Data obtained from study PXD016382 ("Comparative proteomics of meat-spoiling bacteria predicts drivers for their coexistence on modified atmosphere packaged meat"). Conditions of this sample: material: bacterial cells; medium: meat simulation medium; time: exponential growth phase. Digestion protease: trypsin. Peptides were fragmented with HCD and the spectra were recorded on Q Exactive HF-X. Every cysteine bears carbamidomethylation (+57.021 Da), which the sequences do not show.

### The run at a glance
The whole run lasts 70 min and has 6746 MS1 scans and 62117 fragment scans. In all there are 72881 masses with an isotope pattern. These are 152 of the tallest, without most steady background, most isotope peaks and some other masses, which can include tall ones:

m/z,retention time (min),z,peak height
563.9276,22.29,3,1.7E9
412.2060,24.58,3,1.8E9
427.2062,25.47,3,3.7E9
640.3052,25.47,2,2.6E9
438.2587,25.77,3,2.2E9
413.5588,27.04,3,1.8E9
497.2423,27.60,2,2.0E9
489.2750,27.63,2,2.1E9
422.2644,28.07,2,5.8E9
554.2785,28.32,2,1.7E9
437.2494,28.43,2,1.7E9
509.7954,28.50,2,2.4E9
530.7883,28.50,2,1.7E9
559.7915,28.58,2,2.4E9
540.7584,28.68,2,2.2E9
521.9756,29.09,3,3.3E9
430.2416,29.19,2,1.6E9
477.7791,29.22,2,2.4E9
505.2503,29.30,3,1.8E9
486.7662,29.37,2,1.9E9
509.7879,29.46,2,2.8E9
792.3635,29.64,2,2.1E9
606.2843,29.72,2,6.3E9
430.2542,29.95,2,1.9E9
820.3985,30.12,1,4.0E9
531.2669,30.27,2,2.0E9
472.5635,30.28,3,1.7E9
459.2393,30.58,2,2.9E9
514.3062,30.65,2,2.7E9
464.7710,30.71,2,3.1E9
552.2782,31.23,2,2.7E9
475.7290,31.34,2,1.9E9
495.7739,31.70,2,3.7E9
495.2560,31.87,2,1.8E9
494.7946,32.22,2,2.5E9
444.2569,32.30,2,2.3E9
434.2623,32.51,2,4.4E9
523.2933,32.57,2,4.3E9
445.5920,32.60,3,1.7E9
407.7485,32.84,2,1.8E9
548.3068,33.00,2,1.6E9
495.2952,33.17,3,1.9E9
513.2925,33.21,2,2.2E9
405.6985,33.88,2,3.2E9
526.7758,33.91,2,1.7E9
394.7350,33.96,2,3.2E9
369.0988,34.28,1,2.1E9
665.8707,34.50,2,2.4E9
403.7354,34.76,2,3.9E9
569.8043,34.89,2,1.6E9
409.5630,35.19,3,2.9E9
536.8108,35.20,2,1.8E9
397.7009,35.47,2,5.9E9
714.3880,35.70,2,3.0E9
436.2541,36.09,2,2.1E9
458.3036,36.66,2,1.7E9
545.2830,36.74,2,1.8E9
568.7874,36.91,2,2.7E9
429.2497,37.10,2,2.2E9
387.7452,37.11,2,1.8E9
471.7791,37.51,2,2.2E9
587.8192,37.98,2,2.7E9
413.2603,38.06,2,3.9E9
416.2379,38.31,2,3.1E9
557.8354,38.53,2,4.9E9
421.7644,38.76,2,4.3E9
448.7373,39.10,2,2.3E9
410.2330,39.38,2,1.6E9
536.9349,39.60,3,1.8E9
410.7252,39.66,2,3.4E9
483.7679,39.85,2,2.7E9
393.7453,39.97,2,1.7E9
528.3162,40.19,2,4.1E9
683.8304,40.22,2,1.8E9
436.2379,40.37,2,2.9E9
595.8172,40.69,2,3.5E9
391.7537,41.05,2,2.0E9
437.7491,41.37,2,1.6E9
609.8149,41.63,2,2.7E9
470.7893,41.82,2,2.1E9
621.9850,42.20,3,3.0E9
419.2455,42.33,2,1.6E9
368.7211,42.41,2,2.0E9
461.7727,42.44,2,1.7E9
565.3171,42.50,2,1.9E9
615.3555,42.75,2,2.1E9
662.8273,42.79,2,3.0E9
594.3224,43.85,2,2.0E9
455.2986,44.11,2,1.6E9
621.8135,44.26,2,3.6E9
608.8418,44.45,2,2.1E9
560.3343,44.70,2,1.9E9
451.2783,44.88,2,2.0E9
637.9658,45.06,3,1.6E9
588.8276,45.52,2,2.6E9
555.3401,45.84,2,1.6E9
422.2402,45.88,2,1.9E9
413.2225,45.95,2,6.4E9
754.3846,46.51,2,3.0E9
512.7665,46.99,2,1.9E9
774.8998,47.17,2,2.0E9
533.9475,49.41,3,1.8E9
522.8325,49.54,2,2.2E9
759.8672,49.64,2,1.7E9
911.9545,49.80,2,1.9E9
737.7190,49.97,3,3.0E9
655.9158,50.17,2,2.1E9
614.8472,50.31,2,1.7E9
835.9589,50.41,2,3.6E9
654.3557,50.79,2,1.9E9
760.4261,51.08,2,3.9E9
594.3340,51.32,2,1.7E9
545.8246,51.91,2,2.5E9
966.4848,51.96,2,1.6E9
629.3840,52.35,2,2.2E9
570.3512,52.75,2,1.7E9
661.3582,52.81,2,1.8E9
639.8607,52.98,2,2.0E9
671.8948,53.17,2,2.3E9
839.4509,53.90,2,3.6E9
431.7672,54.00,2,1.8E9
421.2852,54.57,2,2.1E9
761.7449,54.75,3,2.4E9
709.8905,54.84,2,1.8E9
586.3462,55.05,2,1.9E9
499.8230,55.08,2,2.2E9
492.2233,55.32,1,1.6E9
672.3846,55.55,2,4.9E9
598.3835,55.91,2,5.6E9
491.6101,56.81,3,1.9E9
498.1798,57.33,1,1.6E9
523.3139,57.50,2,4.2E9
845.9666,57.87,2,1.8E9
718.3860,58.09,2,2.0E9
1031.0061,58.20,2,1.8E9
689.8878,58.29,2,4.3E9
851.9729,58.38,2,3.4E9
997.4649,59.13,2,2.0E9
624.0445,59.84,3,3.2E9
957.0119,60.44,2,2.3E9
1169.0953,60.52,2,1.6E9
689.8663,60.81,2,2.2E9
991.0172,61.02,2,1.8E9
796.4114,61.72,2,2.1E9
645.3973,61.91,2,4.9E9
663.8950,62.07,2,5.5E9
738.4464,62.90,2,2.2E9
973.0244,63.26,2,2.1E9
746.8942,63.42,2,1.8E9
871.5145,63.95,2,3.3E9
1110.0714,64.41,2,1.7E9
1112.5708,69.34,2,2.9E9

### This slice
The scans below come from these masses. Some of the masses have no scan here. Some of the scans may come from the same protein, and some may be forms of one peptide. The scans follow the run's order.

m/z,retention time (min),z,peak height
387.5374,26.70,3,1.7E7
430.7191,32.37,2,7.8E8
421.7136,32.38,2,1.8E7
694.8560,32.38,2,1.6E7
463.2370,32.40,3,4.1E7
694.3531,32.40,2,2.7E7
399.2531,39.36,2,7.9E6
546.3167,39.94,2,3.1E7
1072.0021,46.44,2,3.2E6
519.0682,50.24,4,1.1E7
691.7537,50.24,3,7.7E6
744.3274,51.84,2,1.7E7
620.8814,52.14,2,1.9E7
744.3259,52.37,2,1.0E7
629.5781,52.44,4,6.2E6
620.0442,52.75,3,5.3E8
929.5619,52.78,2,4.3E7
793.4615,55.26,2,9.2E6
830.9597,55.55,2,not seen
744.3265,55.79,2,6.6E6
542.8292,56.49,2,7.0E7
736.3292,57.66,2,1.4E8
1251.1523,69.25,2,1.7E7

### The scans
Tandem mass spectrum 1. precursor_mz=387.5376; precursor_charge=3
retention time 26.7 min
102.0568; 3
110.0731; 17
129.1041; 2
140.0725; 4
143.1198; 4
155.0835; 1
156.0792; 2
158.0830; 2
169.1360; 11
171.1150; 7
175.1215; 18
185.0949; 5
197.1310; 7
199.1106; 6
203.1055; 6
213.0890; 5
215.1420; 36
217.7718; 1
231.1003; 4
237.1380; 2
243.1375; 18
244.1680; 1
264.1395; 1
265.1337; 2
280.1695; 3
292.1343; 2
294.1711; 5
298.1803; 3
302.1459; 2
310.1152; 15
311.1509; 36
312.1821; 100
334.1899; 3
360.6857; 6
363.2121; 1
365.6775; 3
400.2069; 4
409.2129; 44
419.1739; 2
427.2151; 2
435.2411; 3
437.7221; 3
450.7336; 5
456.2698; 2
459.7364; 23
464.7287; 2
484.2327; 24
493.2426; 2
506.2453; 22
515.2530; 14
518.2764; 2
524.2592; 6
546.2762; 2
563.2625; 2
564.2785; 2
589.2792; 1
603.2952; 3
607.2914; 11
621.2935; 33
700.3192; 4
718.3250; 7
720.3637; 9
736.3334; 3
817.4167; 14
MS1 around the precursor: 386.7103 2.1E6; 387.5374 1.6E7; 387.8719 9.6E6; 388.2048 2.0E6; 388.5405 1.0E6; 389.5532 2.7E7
Call: no confident match

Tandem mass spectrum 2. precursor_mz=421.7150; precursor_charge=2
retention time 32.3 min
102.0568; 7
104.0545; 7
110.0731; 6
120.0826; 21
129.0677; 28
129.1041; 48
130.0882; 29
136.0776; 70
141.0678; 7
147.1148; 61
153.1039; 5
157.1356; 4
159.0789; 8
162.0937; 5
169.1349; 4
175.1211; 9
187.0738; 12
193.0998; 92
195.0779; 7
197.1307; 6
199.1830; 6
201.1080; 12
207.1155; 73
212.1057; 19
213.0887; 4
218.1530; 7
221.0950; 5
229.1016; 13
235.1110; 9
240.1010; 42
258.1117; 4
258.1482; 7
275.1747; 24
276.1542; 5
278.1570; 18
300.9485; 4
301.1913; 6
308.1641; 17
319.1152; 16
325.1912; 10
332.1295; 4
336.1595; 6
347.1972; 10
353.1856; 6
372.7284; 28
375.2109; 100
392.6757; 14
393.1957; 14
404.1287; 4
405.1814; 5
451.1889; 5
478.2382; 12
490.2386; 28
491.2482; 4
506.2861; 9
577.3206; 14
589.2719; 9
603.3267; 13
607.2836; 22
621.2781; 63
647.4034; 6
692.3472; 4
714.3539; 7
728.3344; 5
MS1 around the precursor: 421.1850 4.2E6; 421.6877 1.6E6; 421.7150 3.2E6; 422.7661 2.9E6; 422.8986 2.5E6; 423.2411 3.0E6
Call: (pyro)-EQIDPMK
Confidence: 0.75
Identified fragments: y_1 at 147.1148; y_2 at 278.1570; y_3 at 375.2109; y_4 at 490.2386; y_5 at 603.3267; b_2 at 240.1010; b_3 at 353.1856; y_1-H2O at 129.1041; y_1-NH3 at 130.0882; y_6-NH3 at 714.3539; b_3-NH3 at 336.1595; b_4-NH3 at 451.1889; a_2 at 212.1057; a_3 at 325.1912; imm E at 102.0568; imm M at 104.0545

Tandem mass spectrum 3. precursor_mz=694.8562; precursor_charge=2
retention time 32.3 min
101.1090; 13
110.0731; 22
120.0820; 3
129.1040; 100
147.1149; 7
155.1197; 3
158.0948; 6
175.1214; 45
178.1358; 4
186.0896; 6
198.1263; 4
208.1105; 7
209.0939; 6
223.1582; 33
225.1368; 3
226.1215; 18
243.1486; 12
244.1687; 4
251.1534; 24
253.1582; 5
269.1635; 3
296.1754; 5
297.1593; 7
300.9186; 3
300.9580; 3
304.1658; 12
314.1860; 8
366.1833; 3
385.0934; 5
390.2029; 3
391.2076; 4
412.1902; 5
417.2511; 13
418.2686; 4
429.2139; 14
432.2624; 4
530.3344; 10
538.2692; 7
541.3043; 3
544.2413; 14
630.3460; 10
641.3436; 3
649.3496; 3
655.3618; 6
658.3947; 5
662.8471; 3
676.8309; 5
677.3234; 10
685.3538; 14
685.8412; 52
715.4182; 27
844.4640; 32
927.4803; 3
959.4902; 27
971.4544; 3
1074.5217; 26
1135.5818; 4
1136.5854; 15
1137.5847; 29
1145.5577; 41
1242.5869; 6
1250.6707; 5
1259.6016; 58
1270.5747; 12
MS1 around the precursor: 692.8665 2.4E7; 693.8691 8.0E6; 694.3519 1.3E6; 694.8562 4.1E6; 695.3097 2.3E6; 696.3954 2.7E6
Call: KNADDEGQLLER with an M+1 precursor
Confidence: 0.99
Identified fragments: y_1 at 175.1214; y_2 at 304.1658; y_3 at 417.2511; y_4 at 530.3344; y_5 at 658.3947; y_6 at 715.4182; y_7 at 844.4640; y_8 at 959.4902; y_9 at 1074.5217; y_10 at 1145.5577; y_11 at 1259.6016; b_2 at 243.1486; b_3 at 314.1860; b_4 at 429.2139; b_5 at 544.2413; b_9 at 971.4544; y_1-NH3 at 158.0948; b_2-H2O at 225.1368; b_2-NH3 at 226.1215; b_3-H2O at 296.1754; b_3-NH3 at 297.1593; b_4-NH3 at 412.1902; a_1 at 101.1090; p-H2O++ at 685.3538; p-NH3++ at 685.8412; int. NA at 186.0896

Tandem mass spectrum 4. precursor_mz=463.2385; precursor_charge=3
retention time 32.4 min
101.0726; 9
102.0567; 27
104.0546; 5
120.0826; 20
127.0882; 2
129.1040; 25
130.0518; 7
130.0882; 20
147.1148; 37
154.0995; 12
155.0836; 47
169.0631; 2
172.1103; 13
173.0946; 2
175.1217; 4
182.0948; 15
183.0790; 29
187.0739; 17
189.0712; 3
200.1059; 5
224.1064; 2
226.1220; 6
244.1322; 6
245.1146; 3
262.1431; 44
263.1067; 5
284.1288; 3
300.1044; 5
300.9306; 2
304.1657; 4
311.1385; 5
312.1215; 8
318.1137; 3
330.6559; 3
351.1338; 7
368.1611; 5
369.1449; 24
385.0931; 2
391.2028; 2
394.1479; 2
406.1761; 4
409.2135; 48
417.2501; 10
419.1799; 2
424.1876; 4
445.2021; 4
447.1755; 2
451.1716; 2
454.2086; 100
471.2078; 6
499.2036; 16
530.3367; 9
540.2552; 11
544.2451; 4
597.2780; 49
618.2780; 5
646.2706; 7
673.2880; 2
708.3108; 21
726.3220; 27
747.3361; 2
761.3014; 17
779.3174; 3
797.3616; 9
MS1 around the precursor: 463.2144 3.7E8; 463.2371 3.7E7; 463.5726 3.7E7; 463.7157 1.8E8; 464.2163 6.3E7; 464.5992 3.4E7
Call: KNADDEGQLLER
Confidence: 0.90
Identified fragments: y_1 at 175.1217; y_2 at 304.1657; y_3 at 417.2501; y_4 at 530.3367; b_5 at 544.2451; b_6 at 673.2880; b_2-NH3 at 226.1220; imm Q at 101.0726; imm E at 102.0567
Probably co-isolated: QAEGMFDK, 2+, precursor 463.21. Ions: y_1 at 147.1148; b_2 at 200.1059; y_2 at 262.1431; y_3 at 409.2135; y_4 at 540.2552; y_5 at 597.2780; y_6 at 726.3220; b_7 at 779.3174; y_7 at 797.3616

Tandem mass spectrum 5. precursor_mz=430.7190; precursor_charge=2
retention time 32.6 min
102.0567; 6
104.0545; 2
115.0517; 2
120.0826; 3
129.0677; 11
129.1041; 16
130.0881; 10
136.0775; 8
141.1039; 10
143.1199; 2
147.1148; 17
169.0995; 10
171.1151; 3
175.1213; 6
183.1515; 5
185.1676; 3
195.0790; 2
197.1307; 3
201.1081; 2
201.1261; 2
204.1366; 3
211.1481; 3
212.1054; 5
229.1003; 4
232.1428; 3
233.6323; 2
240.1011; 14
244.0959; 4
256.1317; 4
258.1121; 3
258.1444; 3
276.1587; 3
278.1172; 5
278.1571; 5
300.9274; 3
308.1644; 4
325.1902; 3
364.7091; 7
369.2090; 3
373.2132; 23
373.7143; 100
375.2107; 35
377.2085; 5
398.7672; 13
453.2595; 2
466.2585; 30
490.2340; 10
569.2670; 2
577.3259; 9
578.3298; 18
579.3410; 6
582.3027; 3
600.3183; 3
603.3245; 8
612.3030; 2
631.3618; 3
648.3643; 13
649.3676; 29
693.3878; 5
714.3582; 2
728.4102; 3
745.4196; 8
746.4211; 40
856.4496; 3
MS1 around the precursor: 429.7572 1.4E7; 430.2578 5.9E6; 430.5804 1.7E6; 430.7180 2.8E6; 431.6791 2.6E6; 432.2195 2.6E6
Call: EQIDPMK
Confidence: 0.99
Identified fragments: y_1 at 147.1148; y_2 at 278.1571; y_3 at 375.2107; y_4 at 490.2340; y_5 at 603.3245; b_2 at 258.1121; y_1-H2O at 129.1041; y_1-NH3 at 130.0881; y_6-NH3 at 714.3582; b_2-H2O at 240.1011; a_1 at 102.0567; imm M at 104.0545

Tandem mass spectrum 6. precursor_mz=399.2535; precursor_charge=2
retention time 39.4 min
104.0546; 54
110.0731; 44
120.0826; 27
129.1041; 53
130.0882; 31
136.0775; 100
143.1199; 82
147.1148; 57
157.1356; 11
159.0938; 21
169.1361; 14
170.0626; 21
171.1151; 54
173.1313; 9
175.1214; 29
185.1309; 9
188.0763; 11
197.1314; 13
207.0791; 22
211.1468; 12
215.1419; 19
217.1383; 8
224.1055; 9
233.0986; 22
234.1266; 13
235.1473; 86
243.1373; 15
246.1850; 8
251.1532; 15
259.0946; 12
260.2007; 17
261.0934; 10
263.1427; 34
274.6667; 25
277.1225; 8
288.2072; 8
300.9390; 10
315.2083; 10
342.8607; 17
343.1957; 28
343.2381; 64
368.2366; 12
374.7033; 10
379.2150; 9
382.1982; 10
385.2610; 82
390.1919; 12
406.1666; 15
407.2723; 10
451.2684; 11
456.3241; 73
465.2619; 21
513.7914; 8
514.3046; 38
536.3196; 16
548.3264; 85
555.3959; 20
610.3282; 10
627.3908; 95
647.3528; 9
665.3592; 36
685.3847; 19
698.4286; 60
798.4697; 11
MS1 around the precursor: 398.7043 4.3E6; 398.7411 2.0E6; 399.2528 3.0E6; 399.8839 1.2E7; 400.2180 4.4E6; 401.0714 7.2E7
Call: not identified

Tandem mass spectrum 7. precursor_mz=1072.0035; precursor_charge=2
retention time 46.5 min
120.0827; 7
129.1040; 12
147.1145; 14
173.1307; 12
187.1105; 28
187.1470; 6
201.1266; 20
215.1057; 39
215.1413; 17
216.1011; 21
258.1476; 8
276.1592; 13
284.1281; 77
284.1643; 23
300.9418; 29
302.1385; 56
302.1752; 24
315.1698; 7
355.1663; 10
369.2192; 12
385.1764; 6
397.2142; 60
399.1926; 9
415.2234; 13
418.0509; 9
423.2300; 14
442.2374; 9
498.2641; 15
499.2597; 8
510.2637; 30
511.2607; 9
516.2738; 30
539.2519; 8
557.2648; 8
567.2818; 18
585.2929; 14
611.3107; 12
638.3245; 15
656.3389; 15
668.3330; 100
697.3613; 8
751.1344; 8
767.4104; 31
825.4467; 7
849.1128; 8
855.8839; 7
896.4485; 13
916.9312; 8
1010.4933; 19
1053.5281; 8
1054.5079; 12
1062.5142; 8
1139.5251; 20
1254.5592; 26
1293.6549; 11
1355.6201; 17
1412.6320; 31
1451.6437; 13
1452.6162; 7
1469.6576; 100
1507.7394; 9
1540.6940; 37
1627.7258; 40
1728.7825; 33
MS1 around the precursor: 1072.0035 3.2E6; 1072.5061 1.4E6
Call: DVSITSAGGTDENEVGTSFEK
Confidence: 0.99
Identified fragments: y_1 at 147.1145; y_2 at 276.1592; y_3 at 423.2300; y_4 at 510.2637; y_5 at 611.3107; y_6 at 668.3330; y_7 at 767.4104; y_8 at 896.4485; y_9 at 1010.4933; y_10 at 1139.5251; y_11 at 1254.5592; y_12 at 1355.6201; y_13 at 1412.6320; y_14 at 1469.6576; y_15 at 1540.6940; y_16 at 1627.7258; y_17 at 1728.7825; b_2 at 215.1057; b_3 at 302.1385; b_4 at 415.2234; b_5 at 516.2738; y_1-H2O at 129.1040; y_2-H2O at 258.1476; y_14-H2O at 1451.6437; y_14-NH3 at 1452.6162; y_17-H2O++ at 855.8839; b_3-H2O at 284.1281; b_4-H2O at 397.2142; b_5-H2O at 498.2641; b_6-H2O at 585.2929; b_7-H2O at 656.3389; a_2 at 187.1105; int. SI-CO at 173.1307; int. IT-CO at 187.1470; int. SI at 201.1266; int. IT at 215.1413; int. SAG at 216.1011; int. SIT-H2O at 284.1643; int. SIT at 302.1752; imm F at 120.0827

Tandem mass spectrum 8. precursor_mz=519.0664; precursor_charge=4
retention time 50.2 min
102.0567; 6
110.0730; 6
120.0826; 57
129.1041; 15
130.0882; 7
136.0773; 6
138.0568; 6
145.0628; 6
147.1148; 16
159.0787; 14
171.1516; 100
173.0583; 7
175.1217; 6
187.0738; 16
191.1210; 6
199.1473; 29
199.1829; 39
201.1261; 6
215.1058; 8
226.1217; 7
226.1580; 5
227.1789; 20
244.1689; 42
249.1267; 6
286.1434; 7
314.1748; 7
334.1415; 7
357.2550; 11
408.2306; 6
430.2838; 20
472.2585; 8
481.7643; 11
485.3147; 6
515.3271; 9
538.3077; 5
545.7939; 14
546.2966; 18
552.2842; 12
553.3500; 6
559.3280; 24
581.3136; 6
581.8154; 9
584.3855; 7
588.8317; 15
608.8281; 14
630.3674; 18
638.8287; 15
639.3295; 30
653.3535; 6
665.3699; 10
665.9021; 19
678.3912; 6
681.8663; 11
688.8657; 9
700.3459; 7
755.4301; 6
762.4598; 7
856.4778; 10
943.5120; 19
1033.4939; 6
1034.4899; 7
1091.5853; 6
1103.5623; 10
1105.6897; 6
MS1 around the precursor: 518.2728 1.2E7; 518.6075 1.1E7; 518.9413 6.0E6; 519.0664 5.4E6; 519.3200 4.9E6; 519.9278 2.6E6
Call: SKLGVVVVSHVPQIAEGVVR
Confidence: 0.90
Identified fragments: y_1 at 175.1217; y_4 at 430.2838; y_5 at 559.3280; y_6 at 630.3674; b_5 at 485.3147; b_6 at 584.3855; b_11 at 1105.6897; b_11++ at 553.3500; b_13++ at 665.9021; imm E at 102.0567; imm H at 110.0730

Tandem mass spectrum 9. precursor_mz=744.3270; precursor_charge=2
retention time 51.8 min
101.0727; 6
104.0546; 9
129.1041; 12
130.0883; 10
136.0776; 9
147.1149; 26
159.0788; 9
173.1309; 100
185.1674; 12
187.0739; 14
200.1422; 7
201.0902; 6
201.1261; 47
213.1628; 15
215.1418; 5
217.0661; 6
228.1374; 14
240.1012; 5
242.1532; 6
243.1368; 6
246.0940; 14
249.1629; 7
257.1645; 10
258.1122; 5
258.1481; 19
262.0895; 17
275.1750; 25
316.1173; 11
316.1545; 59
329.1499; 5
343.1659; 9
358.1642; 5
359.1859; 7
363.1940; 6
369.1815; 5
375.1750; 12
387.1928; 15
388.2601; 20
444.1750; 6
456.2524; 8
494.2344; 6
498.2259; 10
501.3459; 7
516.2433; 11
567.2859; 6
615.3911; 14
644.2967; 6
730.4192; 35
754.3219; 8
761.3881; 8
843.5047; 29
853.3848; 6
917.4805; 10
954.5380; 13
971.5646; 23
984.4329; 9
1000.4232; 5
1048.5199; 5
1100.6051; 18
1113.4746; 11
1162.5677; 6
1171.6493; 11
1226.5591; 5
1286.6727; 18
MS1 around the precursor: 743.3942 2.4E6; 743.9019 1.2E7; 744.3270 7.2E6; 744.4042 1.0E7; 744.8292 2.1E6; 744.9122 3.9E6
Call: M(ox)NLEMVMEMTDK
Confidence: 0.90
Identified fragments: y_1 at 147.1149; y_3 at 363.1940; y_4 at 494.2344; y_6 at 754.3219; y_7 at 853.3848; y_8 at 984.4329; y_9 at 1113.4746; y_10 at 1226.5591; b_2 at 262.0895; b_3 at 375.1750; y_1-H2O at 129.1041; y_1-NH3 at 130.0883; imm M at 104.0546
Probably co-isolated: IVINMGVGDAVSNAK, 2+, precursor 744.41. Ions: b_2 at 213.1628; y_8 at 761.3881; y_10 at 917.4805; y_11 at 1048.5199; y_12 at 1162.5677

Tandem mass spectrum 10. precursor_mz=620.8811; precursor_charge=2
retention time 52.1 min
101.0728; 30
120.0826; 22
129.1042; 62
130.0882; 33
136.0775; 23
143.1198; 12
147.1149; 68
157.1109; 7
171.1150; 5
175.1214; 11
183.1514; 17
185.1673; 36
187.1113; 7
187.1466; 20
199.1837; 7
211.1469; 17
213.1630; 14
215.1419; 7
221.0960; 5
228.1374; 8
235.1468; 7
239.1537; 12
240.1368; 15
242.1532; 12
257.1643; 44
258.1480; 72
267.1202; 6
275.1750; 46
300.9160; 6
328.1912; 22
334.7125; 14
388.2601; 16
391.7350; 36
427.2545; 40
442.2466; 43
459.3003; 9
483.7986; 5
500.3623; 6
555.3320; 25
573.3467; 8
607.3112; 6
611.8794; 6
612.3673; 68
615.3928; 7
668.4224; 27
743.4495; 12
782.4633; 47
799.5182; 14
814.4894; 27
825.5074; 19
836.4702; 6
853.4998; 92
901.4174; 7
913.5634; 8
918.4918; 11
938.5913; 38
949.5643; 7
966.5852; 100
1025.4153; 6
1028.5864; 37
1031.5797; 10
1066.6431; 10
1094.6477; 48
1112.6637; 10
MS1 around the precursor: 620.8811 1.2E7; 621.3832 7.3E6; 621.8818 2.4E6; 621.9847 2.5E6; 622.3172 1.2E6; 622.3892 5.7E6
Call: RGLDILNALQK
Confidence: 0.99
Identified fragments: y_1 at 147.1149; y_2 at 275.1750; y_3 at 388.2601; y_4 at 459.3003; y_5 at 573.3467; y_7 at 799.5182; b_4 at 442.2466; b_5 at 555.3320; b_6 at 668.4224; b_6++ at 334.7125; b_7 at 782.4633; b_7++ at 391.7350; b_8 at 853.4998; b_8++ at 427.2545; b_9 at 966.5852; b_9++ at 483.7986; b_10 at 1094.6477; y_1-H2O at 129.1042; y_1-NH3 at 130.0882; y_2-H2O at 257.1643; y_2-NH3 at 258.1480; y_10-H2O at 1066.6431; b_8-NH3 at 836.4702; b_9-NH3 at 949.5643; a_8 at 825.5074; a_9 at 938.5913; p-H2O++ at 611.8794; p-NH3++ at 612.3673; int. GL-CO at 143.1198; int. GL at 171.1150; int. LN at 228.1374; int. LQ at 242.1532; imm Q at 101.0728
Probably co-isolated: LVDVAQDVIIR, 2+, precursor 620.88. Ions: y_1 at 175.1214; b_2 at 213.1630; b_3 at 328.1912; y_4 at 500.3623; y_5 at 615.3928; y_6 at 743.4495; y_7 at 814.4894; y_8 at 913.5634; y_9 at 1028.5864

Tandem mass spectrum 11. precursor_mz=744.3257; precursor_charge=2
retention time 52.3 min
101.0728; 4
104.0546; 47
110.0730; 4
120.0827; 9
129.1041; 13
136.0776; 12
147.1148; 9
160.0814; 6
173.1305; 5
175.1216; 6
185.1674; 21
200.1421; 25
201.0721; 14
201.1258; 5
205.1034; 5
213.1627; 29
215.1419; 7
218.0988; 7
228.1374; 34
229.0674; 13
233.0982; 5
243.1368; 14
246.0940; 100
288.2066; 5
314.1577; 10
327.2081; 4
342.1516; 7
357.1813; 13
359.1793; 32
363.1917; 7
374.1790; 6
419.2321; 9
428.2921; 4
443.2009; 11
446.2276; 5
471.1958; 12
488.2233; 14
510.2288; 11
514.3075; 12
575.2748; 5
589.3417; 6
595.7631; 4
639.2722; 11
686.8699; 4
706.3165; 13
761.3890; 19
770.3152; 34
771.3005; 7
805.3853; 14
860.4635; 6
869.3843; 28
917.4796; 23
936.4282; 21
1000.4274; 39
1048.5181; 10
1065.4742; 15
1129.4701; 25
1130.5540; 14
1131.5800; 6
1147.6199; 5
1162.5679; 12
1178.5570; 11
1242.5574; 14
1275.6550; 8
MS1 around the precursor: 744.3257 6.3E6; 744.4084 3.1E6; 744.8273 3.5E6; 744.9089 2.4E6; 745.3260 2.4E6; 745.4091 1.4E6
Call: MNLEMVMEM(ox)TDK
Confidence: 0.99
Identified fragments: y_1 at 147.1148; y_3 at 363.1917; y_4 at 510.2288; y_5 at 639.2722; y_6 at 770.3152; y_7 at 869.3843; y_8 at 1000.4274; y_9 at 1129.4701; y_10 at 1242.5574; b_2 at 246.0940; b_3 at 359.1793; b_4 at 488.2233; y_1-H2O at 129.1041; y_4-CH4SO at 446.2276; y_5-CH4SO at 575.2748; y_6-CH4SO at 706.3165; y_7-CH4SO at 805.3853; y_8-CH4SO at 936.4282; y_9-CH4SO at 1065.4742; y_10-CH4SO at 1178.5570; b_2-NH3 at 229.0674; b_3-NH3 at 342.1516; b_4-NH3 at 471.1958; a_2 at 218.0988; int. NL-CO at 200.1421; int. LE-CO at 215.1419; int. NL at 228.1374; int. LE at 243.1368; int. NLE at 357.1813; int. LEM at 374.1790; imm M at 104.0546
Probably co-isolated: IVINMGVGDAVSNAK, 2+, precursor 744.41. Ions: b_2 at 213.1627; y_4 at 419.2321; y_6 at 589.3417; y_8 at 761.3890; y_9 at 860.4635; y_10 at 917.4796; y_11 at 1048.5181; y_12 at 1162.5679; y_13 at 1275.6550

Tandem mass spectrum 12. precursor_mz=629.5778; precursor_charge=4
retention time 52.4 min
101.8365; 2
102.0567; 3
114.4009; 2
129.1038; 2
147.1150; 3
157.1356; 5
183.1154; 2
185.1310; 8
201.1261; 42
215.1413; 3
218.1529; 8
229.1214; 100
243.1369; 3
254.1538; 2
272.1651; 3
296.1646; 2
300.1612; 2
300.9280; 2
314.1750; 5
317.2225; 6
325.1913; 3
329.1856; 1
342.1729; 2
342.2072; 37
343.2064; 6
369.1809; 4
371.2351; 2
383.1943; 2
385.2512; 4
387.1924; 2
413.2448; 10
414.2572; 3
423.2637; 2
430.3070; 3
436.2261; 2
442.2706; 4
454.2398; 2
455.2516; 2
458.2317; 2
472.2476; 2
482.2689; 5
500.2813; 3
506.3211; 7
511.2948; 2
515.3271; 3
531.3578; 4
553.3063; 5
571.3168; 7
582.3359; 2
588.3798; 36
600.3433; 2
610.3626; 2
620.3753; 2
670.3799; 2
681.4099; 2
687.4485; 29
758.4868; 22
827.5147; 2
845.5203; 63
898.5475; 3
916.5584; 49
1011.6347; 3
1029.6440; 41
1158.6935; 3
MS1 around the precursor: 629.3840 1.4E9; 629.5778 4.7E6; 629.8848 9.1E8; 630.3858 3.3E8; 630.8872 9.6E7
Call: not identified

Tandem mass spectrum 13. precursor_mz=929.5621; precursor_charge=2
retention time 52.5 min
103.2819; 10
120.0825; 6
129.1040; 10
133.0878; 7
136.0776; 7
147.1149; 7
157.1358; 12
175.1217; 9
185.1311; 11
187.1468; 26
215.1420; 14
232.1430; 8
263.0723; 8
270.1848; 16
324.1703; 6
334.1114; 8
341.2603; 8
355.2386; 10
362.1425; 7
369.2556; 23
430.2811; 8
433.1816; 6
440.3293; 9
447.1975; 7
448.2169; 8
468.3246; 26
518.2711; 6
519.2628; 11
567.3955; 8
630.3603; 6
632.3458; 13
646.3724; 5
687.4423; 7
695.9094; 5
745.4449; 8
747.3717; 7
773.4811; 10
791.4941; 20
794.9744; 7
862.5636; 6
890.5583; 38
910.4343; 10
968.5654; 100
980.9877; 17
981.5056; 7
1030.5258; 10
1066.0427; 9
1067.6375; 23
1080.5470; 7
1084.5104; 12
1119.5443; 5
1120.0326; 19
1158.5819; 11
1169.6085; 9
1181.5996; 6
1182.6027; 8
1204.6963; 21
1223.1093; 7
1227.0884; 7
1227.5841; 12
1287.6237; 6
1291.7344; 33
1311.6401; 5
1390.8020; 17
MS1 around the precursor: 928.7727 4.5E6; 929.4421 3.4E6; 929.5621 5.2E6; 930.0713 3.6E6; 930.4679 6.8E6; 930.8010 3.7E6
Compared with scan 8, the neutral mass is about 215.13 Da lighter. The peaks in common include scan 8's y_1, y_4 and y_6. Shifted by that mass: scan 8's b_5 to 270.1848 (b_3 here), b_6 to 369.2556 (b_4 here), b_11 to 890.5583 (b_9 here).
Call: LGVVVVSHVPQIAEGVVR
Confidence: 0.99
Identified fragments: y_1 at 175.1217; y_4 at 430.2811; y_6 at 630.3603; y_9 at 968.5654; y_10 at 1067.6375; y_11 at 1204.6963; y_12 at 1291.7344; y_12++ at 646.3724; y_13 at 1390.8020; y_13++ at 695.9094; y_14++ at 745.4449; y_15++ at 794.9744; b_3 at 270.1848; b_4 at 369.2556; b_5 at 468.3246; b_6 at 567.3955; b_8 at 791.4941; b_9 at 890.5583; b_8-H2O at 773.4811; a_4 at 341.2603; a_5 at 440.3293; a_9 at 862.5636; int. IA-CO at 157.1358; int. IA at 185.1311; int. VSH at 324.1703; int. GVVV at 355.2386

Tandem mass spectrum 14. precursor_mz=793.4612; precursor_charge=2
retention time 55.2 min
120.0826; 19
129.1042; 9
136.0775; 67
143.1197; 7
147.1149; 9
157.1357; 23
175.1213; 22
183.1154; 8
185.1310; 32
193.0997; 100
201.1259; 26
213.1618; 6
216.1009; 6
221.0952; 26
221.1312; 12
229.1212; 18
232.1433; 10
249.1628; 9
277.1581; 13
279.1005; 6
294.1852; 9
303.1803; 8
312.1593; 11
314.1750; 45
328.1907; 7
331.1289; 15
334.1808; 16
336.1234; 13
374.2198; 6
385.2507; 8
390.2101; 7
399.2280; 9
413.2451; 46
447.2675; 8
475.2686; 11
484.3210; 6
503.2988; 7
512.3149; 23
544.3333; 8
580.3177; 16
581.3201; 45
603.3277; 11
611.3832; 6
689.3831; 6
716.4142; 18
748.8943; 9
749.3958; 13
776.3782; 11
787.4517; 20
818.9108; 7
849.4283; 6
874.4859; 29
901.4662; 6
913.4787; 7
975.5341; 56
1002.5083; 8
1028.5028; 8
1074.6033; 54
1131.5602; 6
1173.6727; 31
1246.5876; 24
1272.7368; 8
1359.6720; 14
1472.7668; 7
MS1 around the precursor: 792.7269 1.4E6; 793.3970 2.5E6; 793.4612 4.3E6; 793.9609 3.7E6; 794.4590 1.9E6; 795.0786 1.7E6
Call: AIEVVVTSALQTAAGR
Confidence: 0.99
Identified fragments: y_1 at 175.1213; y_2 at 232.1433; y_3 at 303.1803; y_4 at 374.2198; y_5 at 475.2686; y_6 at 603.3277; y_7 at 716.4142; y_8 at 787.4517; y_9 at 874.4859; y_10 at 975.5341; y_11 at 1074.6033; y_12 at 1173.6727; y_13 at 1272.7368; b_2 at 185.1310; b_3 at 314.1750; b_4 at 413.2451; b_5 at 512.3149; b_6 at 611.3832; a_2 at 157.1357; a_4 at 385.2507; a_5 at 484.3210; int. VT-H2O at 183.1154; int. VT at 201.1259; int. EV at 229.1212; int. EVV at 328.1907

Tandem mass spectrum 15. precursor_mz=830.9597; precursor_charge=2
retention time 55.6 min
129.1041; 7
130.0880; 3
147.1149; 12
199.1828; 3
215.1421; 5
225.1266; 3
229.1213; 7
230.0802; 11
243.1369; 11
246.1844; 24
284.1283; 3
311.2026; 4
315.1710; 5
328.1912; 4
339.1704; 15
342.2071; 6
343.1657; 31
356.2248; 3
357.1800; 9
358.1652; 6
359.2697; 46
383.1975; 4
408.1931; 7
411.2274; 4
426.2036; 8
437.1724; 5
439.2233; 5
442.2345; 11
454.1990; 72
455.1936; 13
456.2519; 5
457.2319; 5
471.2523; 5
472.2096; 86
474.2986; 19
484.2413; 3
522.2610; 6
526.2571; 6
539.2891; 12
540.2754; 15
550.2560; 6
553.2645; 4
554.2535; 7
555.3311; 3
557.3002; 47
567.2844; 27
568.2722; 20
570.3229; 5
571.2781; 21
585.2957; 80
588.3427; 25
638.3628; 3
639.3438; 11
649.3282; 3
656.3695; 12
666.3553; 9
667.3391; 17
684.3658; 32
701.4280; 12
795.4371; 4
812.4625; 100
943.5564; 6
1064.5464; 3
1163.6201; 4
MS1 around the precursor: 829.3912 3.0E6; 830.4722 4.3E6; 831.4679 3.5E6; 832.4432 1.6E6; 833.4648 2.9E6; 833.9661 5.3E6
Call: LLDGVVVTNDFNLNK
Confidence: 0.90
Identified fragments: y_1 at 147.1149; y_9 at 1064.5464; y_10 at 1163.6201; b_3 at 342.2071; y_1-NH3 at 130.0880; y_4-NH3 at 471.2523; a_2 at 199.1828

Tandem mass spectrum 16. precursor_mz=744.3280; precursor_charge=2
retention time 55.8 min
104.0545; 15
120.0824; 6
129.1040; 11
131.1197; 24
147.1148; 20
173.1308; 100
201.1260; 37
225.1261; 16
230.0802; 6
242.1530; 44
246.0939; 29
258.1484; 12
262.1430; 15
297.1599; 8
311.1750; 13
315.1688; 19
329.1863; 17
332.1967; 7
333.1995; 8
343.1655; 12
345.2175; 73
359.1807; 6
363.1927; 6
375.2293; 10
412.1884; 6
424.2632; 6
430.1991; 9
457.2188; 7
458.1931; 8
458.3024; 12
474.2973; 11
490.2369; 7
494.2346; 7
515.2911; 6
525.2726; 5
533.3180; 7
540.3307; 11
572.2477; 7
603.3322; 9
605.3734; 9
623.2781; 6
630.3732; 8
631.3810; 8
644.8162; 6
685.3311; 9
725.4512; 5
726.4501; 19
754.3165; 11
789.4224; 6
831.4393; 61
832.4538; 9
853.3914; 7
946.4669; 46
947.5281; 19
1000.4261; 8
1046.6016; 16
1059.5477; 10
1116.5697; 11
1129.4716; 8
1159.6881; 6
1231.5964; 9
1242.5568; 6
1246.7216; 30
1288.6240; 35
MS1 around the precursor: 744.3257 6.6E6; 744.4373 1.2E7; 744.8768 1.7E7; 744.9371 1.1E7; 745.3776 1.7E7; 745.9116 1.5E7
The same precursor as scan 9, but 4 min later. A modification may sit on another residue here, which would move the fragments between the two sites. The peaks in common include that scan's y_1, y_3, y_4, y_6 and y_7.
Call: MNLEM(ox)VMEMTDK
Confidence: 0.90
Identified fragments: y_1 at 147.1148; y_2 at 262.1430; y_3 at 363.1927; y_4 at 494.2346; y_5 at 623.2781; y_6 at 754.3165; y_7 at 853.3914; y_8 at 1000.4261; y_9 at 1129.4716; y_10 at 1242.5568; b_2 at 246.0939; b_3 at 359.1807; y_1-H2O at 129.1040; imm M at 104.0545

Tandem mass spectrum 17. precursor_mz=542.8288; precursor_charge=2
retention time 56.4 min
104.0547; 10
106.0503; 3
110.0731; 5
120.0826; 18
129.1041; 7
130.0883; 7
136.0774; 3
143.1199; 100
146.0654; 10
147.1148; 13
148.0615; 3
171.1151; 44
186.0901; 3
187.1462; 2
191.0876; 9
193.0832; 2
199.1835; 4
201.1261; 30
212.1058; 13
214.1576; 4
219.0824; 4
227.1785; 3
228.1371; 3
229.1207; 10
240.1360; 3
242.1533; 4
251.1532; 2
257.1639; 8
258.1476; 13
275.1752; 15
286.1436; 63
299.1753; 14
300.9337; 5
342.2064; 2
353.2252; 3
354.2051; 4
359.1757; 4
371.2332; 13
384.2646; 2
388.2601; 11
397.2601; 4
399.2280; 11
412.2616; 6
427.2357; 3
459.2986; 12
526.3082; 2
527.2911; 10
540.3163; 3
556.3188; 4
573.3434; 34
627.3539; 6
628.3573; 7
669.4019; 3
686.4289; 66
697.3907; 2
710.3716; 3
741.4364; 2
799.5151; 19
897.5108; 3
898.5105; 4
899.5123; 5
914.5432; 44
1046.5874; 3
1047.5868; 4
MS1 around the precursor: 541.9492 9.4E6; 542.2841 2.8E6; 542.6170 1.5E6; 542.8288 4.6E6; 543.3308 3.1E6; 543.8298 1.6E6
Relative to scan 10, the neutral mass is about 156.10 Da lighter. The peaks in common include scan 10's y_1, y_2, y_3, y_4, y_5 and y_7. Moved by the same mass: that scan's b_4 to 286.1436 (b_3 here), b_5 to 399.2280 (b_4 here), b_8 to 697.3907 (b_7 here).
Call: GLDILNALQK
Confidence: 0.99
Identified fragments: y_1 at 147.1148; y_2 at 275.1752; y_3 at 388.2601; y_4 at 459.2986; y_5 at 573.3434; y_6 at 686.4289; y_7 at 799.5151; y_8 at 914.5432; b_2 at 171.1151; b_3 at 286.1436; b_4 at 399.2280; b_7 at 697.3907; y_1-H2O at 129.1041; y_1-NH3 at 130.0883; y_2-H2O at 257.1639; y_3-NH3 at 371.2332; y_5-NH3 at 556.3188; y_6-NH3 at 669.4019; y_8-NH3 at 897.5108; a_2 at 143.1199; a_3 at 258.1476; int. NA at 186.0901; int. IL-CO at 199.1835; int. LD-CO at 201.1261; int. LQ-CO at 214.1576; int. IL at 227.1785; int. LN at 228.1371; int. LD at 229.1207; int. LQ at 242.1533; int. LNA at 299.1753; int. LDI at 342.2064; int. ILNA at 412.2616; int. NALQ at 427.2357

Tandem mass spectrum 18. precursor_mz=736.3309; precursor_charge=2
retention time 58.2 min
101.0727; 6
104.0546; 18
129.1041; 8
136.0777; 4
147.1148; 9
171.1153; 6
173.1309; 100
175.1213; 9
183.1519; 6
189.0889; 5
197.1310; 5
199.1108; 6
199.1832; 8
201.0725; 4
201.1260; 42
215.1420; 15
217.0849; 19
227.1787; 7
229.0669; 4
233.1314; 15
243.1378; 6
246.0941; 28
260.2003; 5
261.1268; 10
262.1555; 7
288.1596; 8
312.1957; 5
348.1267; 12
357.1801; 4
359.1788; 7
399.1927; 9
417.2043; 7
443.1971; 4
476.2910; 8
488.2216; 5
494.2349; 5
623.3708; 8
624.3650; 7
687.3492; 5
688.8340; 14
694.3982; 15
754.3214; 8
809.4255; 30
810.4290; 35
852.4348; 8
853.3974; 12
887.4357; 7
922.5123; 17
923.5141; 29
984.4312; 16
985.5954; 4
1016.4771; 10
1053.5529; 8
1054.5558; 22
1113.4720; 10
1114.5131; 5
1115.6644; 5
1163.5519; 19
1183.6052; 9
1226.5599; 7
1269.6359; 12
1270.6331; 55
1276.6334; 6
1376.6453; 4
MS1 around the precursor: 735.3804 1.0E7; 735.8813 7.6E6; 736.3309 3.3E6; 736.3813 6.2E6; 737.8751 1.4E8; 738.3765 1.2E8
Compared with scan 11, this peptide measures about 15.99 Da lighter. Recurring here: scan 11's b_2, b_3, b_4 and y_1. Moved by the same mass: scan 11's y_4 to 494.2349, y_6 to 754.3214, y_7 to 853.3974, y_8 to 984.4312, y_9 to 1113.4720.
Call: MNLEMVMEMTDK
Confidence: 0.90
Identified fragments: y_1 at 147.1148; y_4 at 494.2349; y_6 at 754.3214; y_7 at 853.3974; y_8 at 984.4312; y_9 at 1113.4720; y_10 at 1226.5599; b_2 at 246.0941; b_3 at 359.1788; b_4 at 488.2216; y_1-H2O at 129.1041; b_2-NH3 at 229.0669; imm M at 104.0546
Probably co-isolated: TVSEMIDAFTISR, 2+, precursor 735.38. Ions: y_1 at 175.1213; b_2 at 201.1260; y_2 at 262.1555; b_3 at 288.1596; b_4 at 417.2043; y_4 at 476.2910; y_6 at 694.3982; y_7 at 809.4255; y_8 at 922.5123; y_9 at 1053.5529; y_11 at 1269.6359

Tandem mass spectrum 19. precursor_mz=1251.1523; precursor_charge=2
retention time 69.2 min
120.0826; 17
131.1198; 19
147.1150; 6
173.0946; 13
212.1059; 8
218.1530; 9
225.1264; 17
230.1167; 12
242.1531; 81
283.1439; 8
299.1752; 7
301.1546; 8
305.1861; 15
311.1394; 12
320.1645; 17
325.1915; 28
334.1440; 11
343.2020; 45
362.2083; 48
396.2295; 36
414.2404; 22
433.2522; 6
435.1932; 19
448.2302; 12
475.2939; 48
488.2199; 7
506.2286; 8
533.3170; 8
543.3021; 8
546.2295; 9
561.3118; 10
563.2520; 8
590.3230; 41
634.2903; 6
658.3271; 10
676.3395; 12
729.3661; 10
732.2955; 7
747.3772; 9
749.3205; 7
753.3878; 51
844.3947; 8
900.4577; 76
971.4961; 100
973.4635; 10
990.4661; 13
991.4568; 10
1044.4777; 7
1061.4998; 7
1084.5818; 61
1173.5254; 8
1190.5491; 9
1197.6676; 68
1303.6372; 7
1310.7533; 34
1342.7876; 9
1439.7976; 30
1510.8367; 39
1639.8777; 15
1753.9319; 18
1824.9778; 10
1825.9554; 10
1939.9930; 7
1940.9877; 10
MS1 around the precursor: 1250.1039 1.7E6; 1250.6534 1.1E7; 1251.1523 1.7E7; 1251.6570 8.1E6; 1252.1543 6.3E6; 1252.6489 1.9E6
Call: IQTAFDANEAEILLAFYDLGSAK with an M+1 precursor
Confidence: 0.99
Identified fragments: y_1 at 147.1150; y_2 at 218.1530; y_3 at 305.1861; y_4 at 362.2083; y_5 at 475.2939; y_6 at 590.3230; y_7 at 753.3878; y_8 at 900.4577; y_9 at 971.4961; y_10 at 1084.5818; y_11 at 1197.6676; y_12 at 1310.7533; y_13 at 1439.7976; y_14 at 1510.8367; y_15 at 1639.8777; y_16 at 1753.9319; y_17 at 1824.9778; y_18 at 1939.9930; b_2 at 242.1531; b_3 at 343.2020; b_4 at 414.2404; b_5 at 561.3118; b_6 at 676.3395; b_7 at 747.3772; b_9 at 990.4661; b_10 at 1061.4998; b_11 at 1190.5491; b_12 at 1303.6372; b_2-NH3 at 225.1264; b_3-H2O at 325.1915; b_4-H2O at 396.2295; b_5-H2O at 543.3021; b_6-H2O at 658.3271; b_7-H2O at 729.3661; b_8-NH3 at 844.3947; b_10-NH3 at 1044.4777; b_11-NH3 at 1173.5254; a_5 at 533.3170; int. TA at 173.0946; int. QT-H2O at 212.1059; int. QT at 230.1167; int. QTA-H2O at 283.1439; int. QTA at 301.1546; int. TAF at 320.1645; int. AFD at 334.1440; int. TAFD at 435.1932; imm F at 120.0826; y_18 isotope at 1940.9877

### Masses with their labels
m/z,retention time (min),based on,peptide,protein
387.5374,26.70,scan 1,unknown,-
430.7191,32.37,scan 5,EQIDPMK,dhaM
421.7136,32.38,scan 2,(pyro)-EQIDPMK (uncertain),"dhaM, if the peptide is right"
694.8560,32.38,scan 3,KNADDEGQLLER with an M+1 precursor,PIN/TRAM domain-containing protein (A0A2R7ZR79)
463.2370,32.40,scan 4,KNADDEGQLLER,PIN/TRAM domain-containing protein (A0A2R7ZR79)
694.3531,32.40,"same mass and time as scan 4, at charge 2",KNADDEGQLLER,PIN/TRAM domain-containing protein (A0A2R7ZR79)
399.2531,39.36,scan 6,unknown,-
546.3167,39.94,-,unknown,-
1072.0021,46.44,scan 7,DVSITSAGGTDENEVGTSFEK,dhaM
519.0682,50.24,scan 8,SKLGVVVVSHVPQIAEGVVR,dhaM
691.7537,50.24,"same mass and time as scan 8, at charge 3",SKLGVVVVSHVPQIAEGVVR,dhaM
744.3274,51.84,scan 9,M(ox)NLEMVMEMTDK,dhaM
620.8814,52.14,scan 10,RGLDILNALQK,PIN/TRAM domain-containing protein (A0A2R7ZR79)
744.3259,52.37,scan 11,MNLEMVMEM(ox)TDK,dhaM
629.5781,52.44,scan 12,unknown,-
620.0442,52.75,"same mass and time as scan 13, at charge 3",LGVVVVSHVPQIAEGVVR,dhaM
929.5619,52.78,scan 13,LGVVVVSHVPQIAEGVVR,dhaM
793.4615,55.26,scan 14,AIEVVVTSALQTAAGR,PIN/TRAM domain-containing protein (A0A2R7ZR79)
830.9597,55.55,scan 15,LLDGVVVTNDFNLNK,PIN/TRAM domain-containing protein (A0A2R7ZR79)
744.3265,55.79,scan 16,MNLEM(ox)VMEMTDK,dhaM
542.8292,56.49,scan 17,GLDILNALQK,PIN/TRAM domain-containing protein (A0A2R7ZR79)
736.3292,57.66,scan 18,MNLEMVMEMTDK,dhaM
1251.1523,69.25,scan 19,IQTAFDANEAEILLAFYDLGSAK with an M+1 precursor,dhaM

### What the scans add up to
- Scans 3, 4, 10, 14, 15 and 17: 5 peptides of PIN/TRAM domain-containing protein (CKN69_03390, A0A2R7ZR79). These scans cover residues 146-157, 219-229, 258-272 and 337-352 of its 369 residues.
- Scans 5, 7, 8, 9, 11, 13, 16, 18 and 19: 6 peptides of phosphoenolpyruvate--glycerone phosphotransferase (dhaM, A0A2R8A4K7). These scans cover residues 2-21, 29-84 and 115-121 of its 123 residues. Scan 2 may belong here too.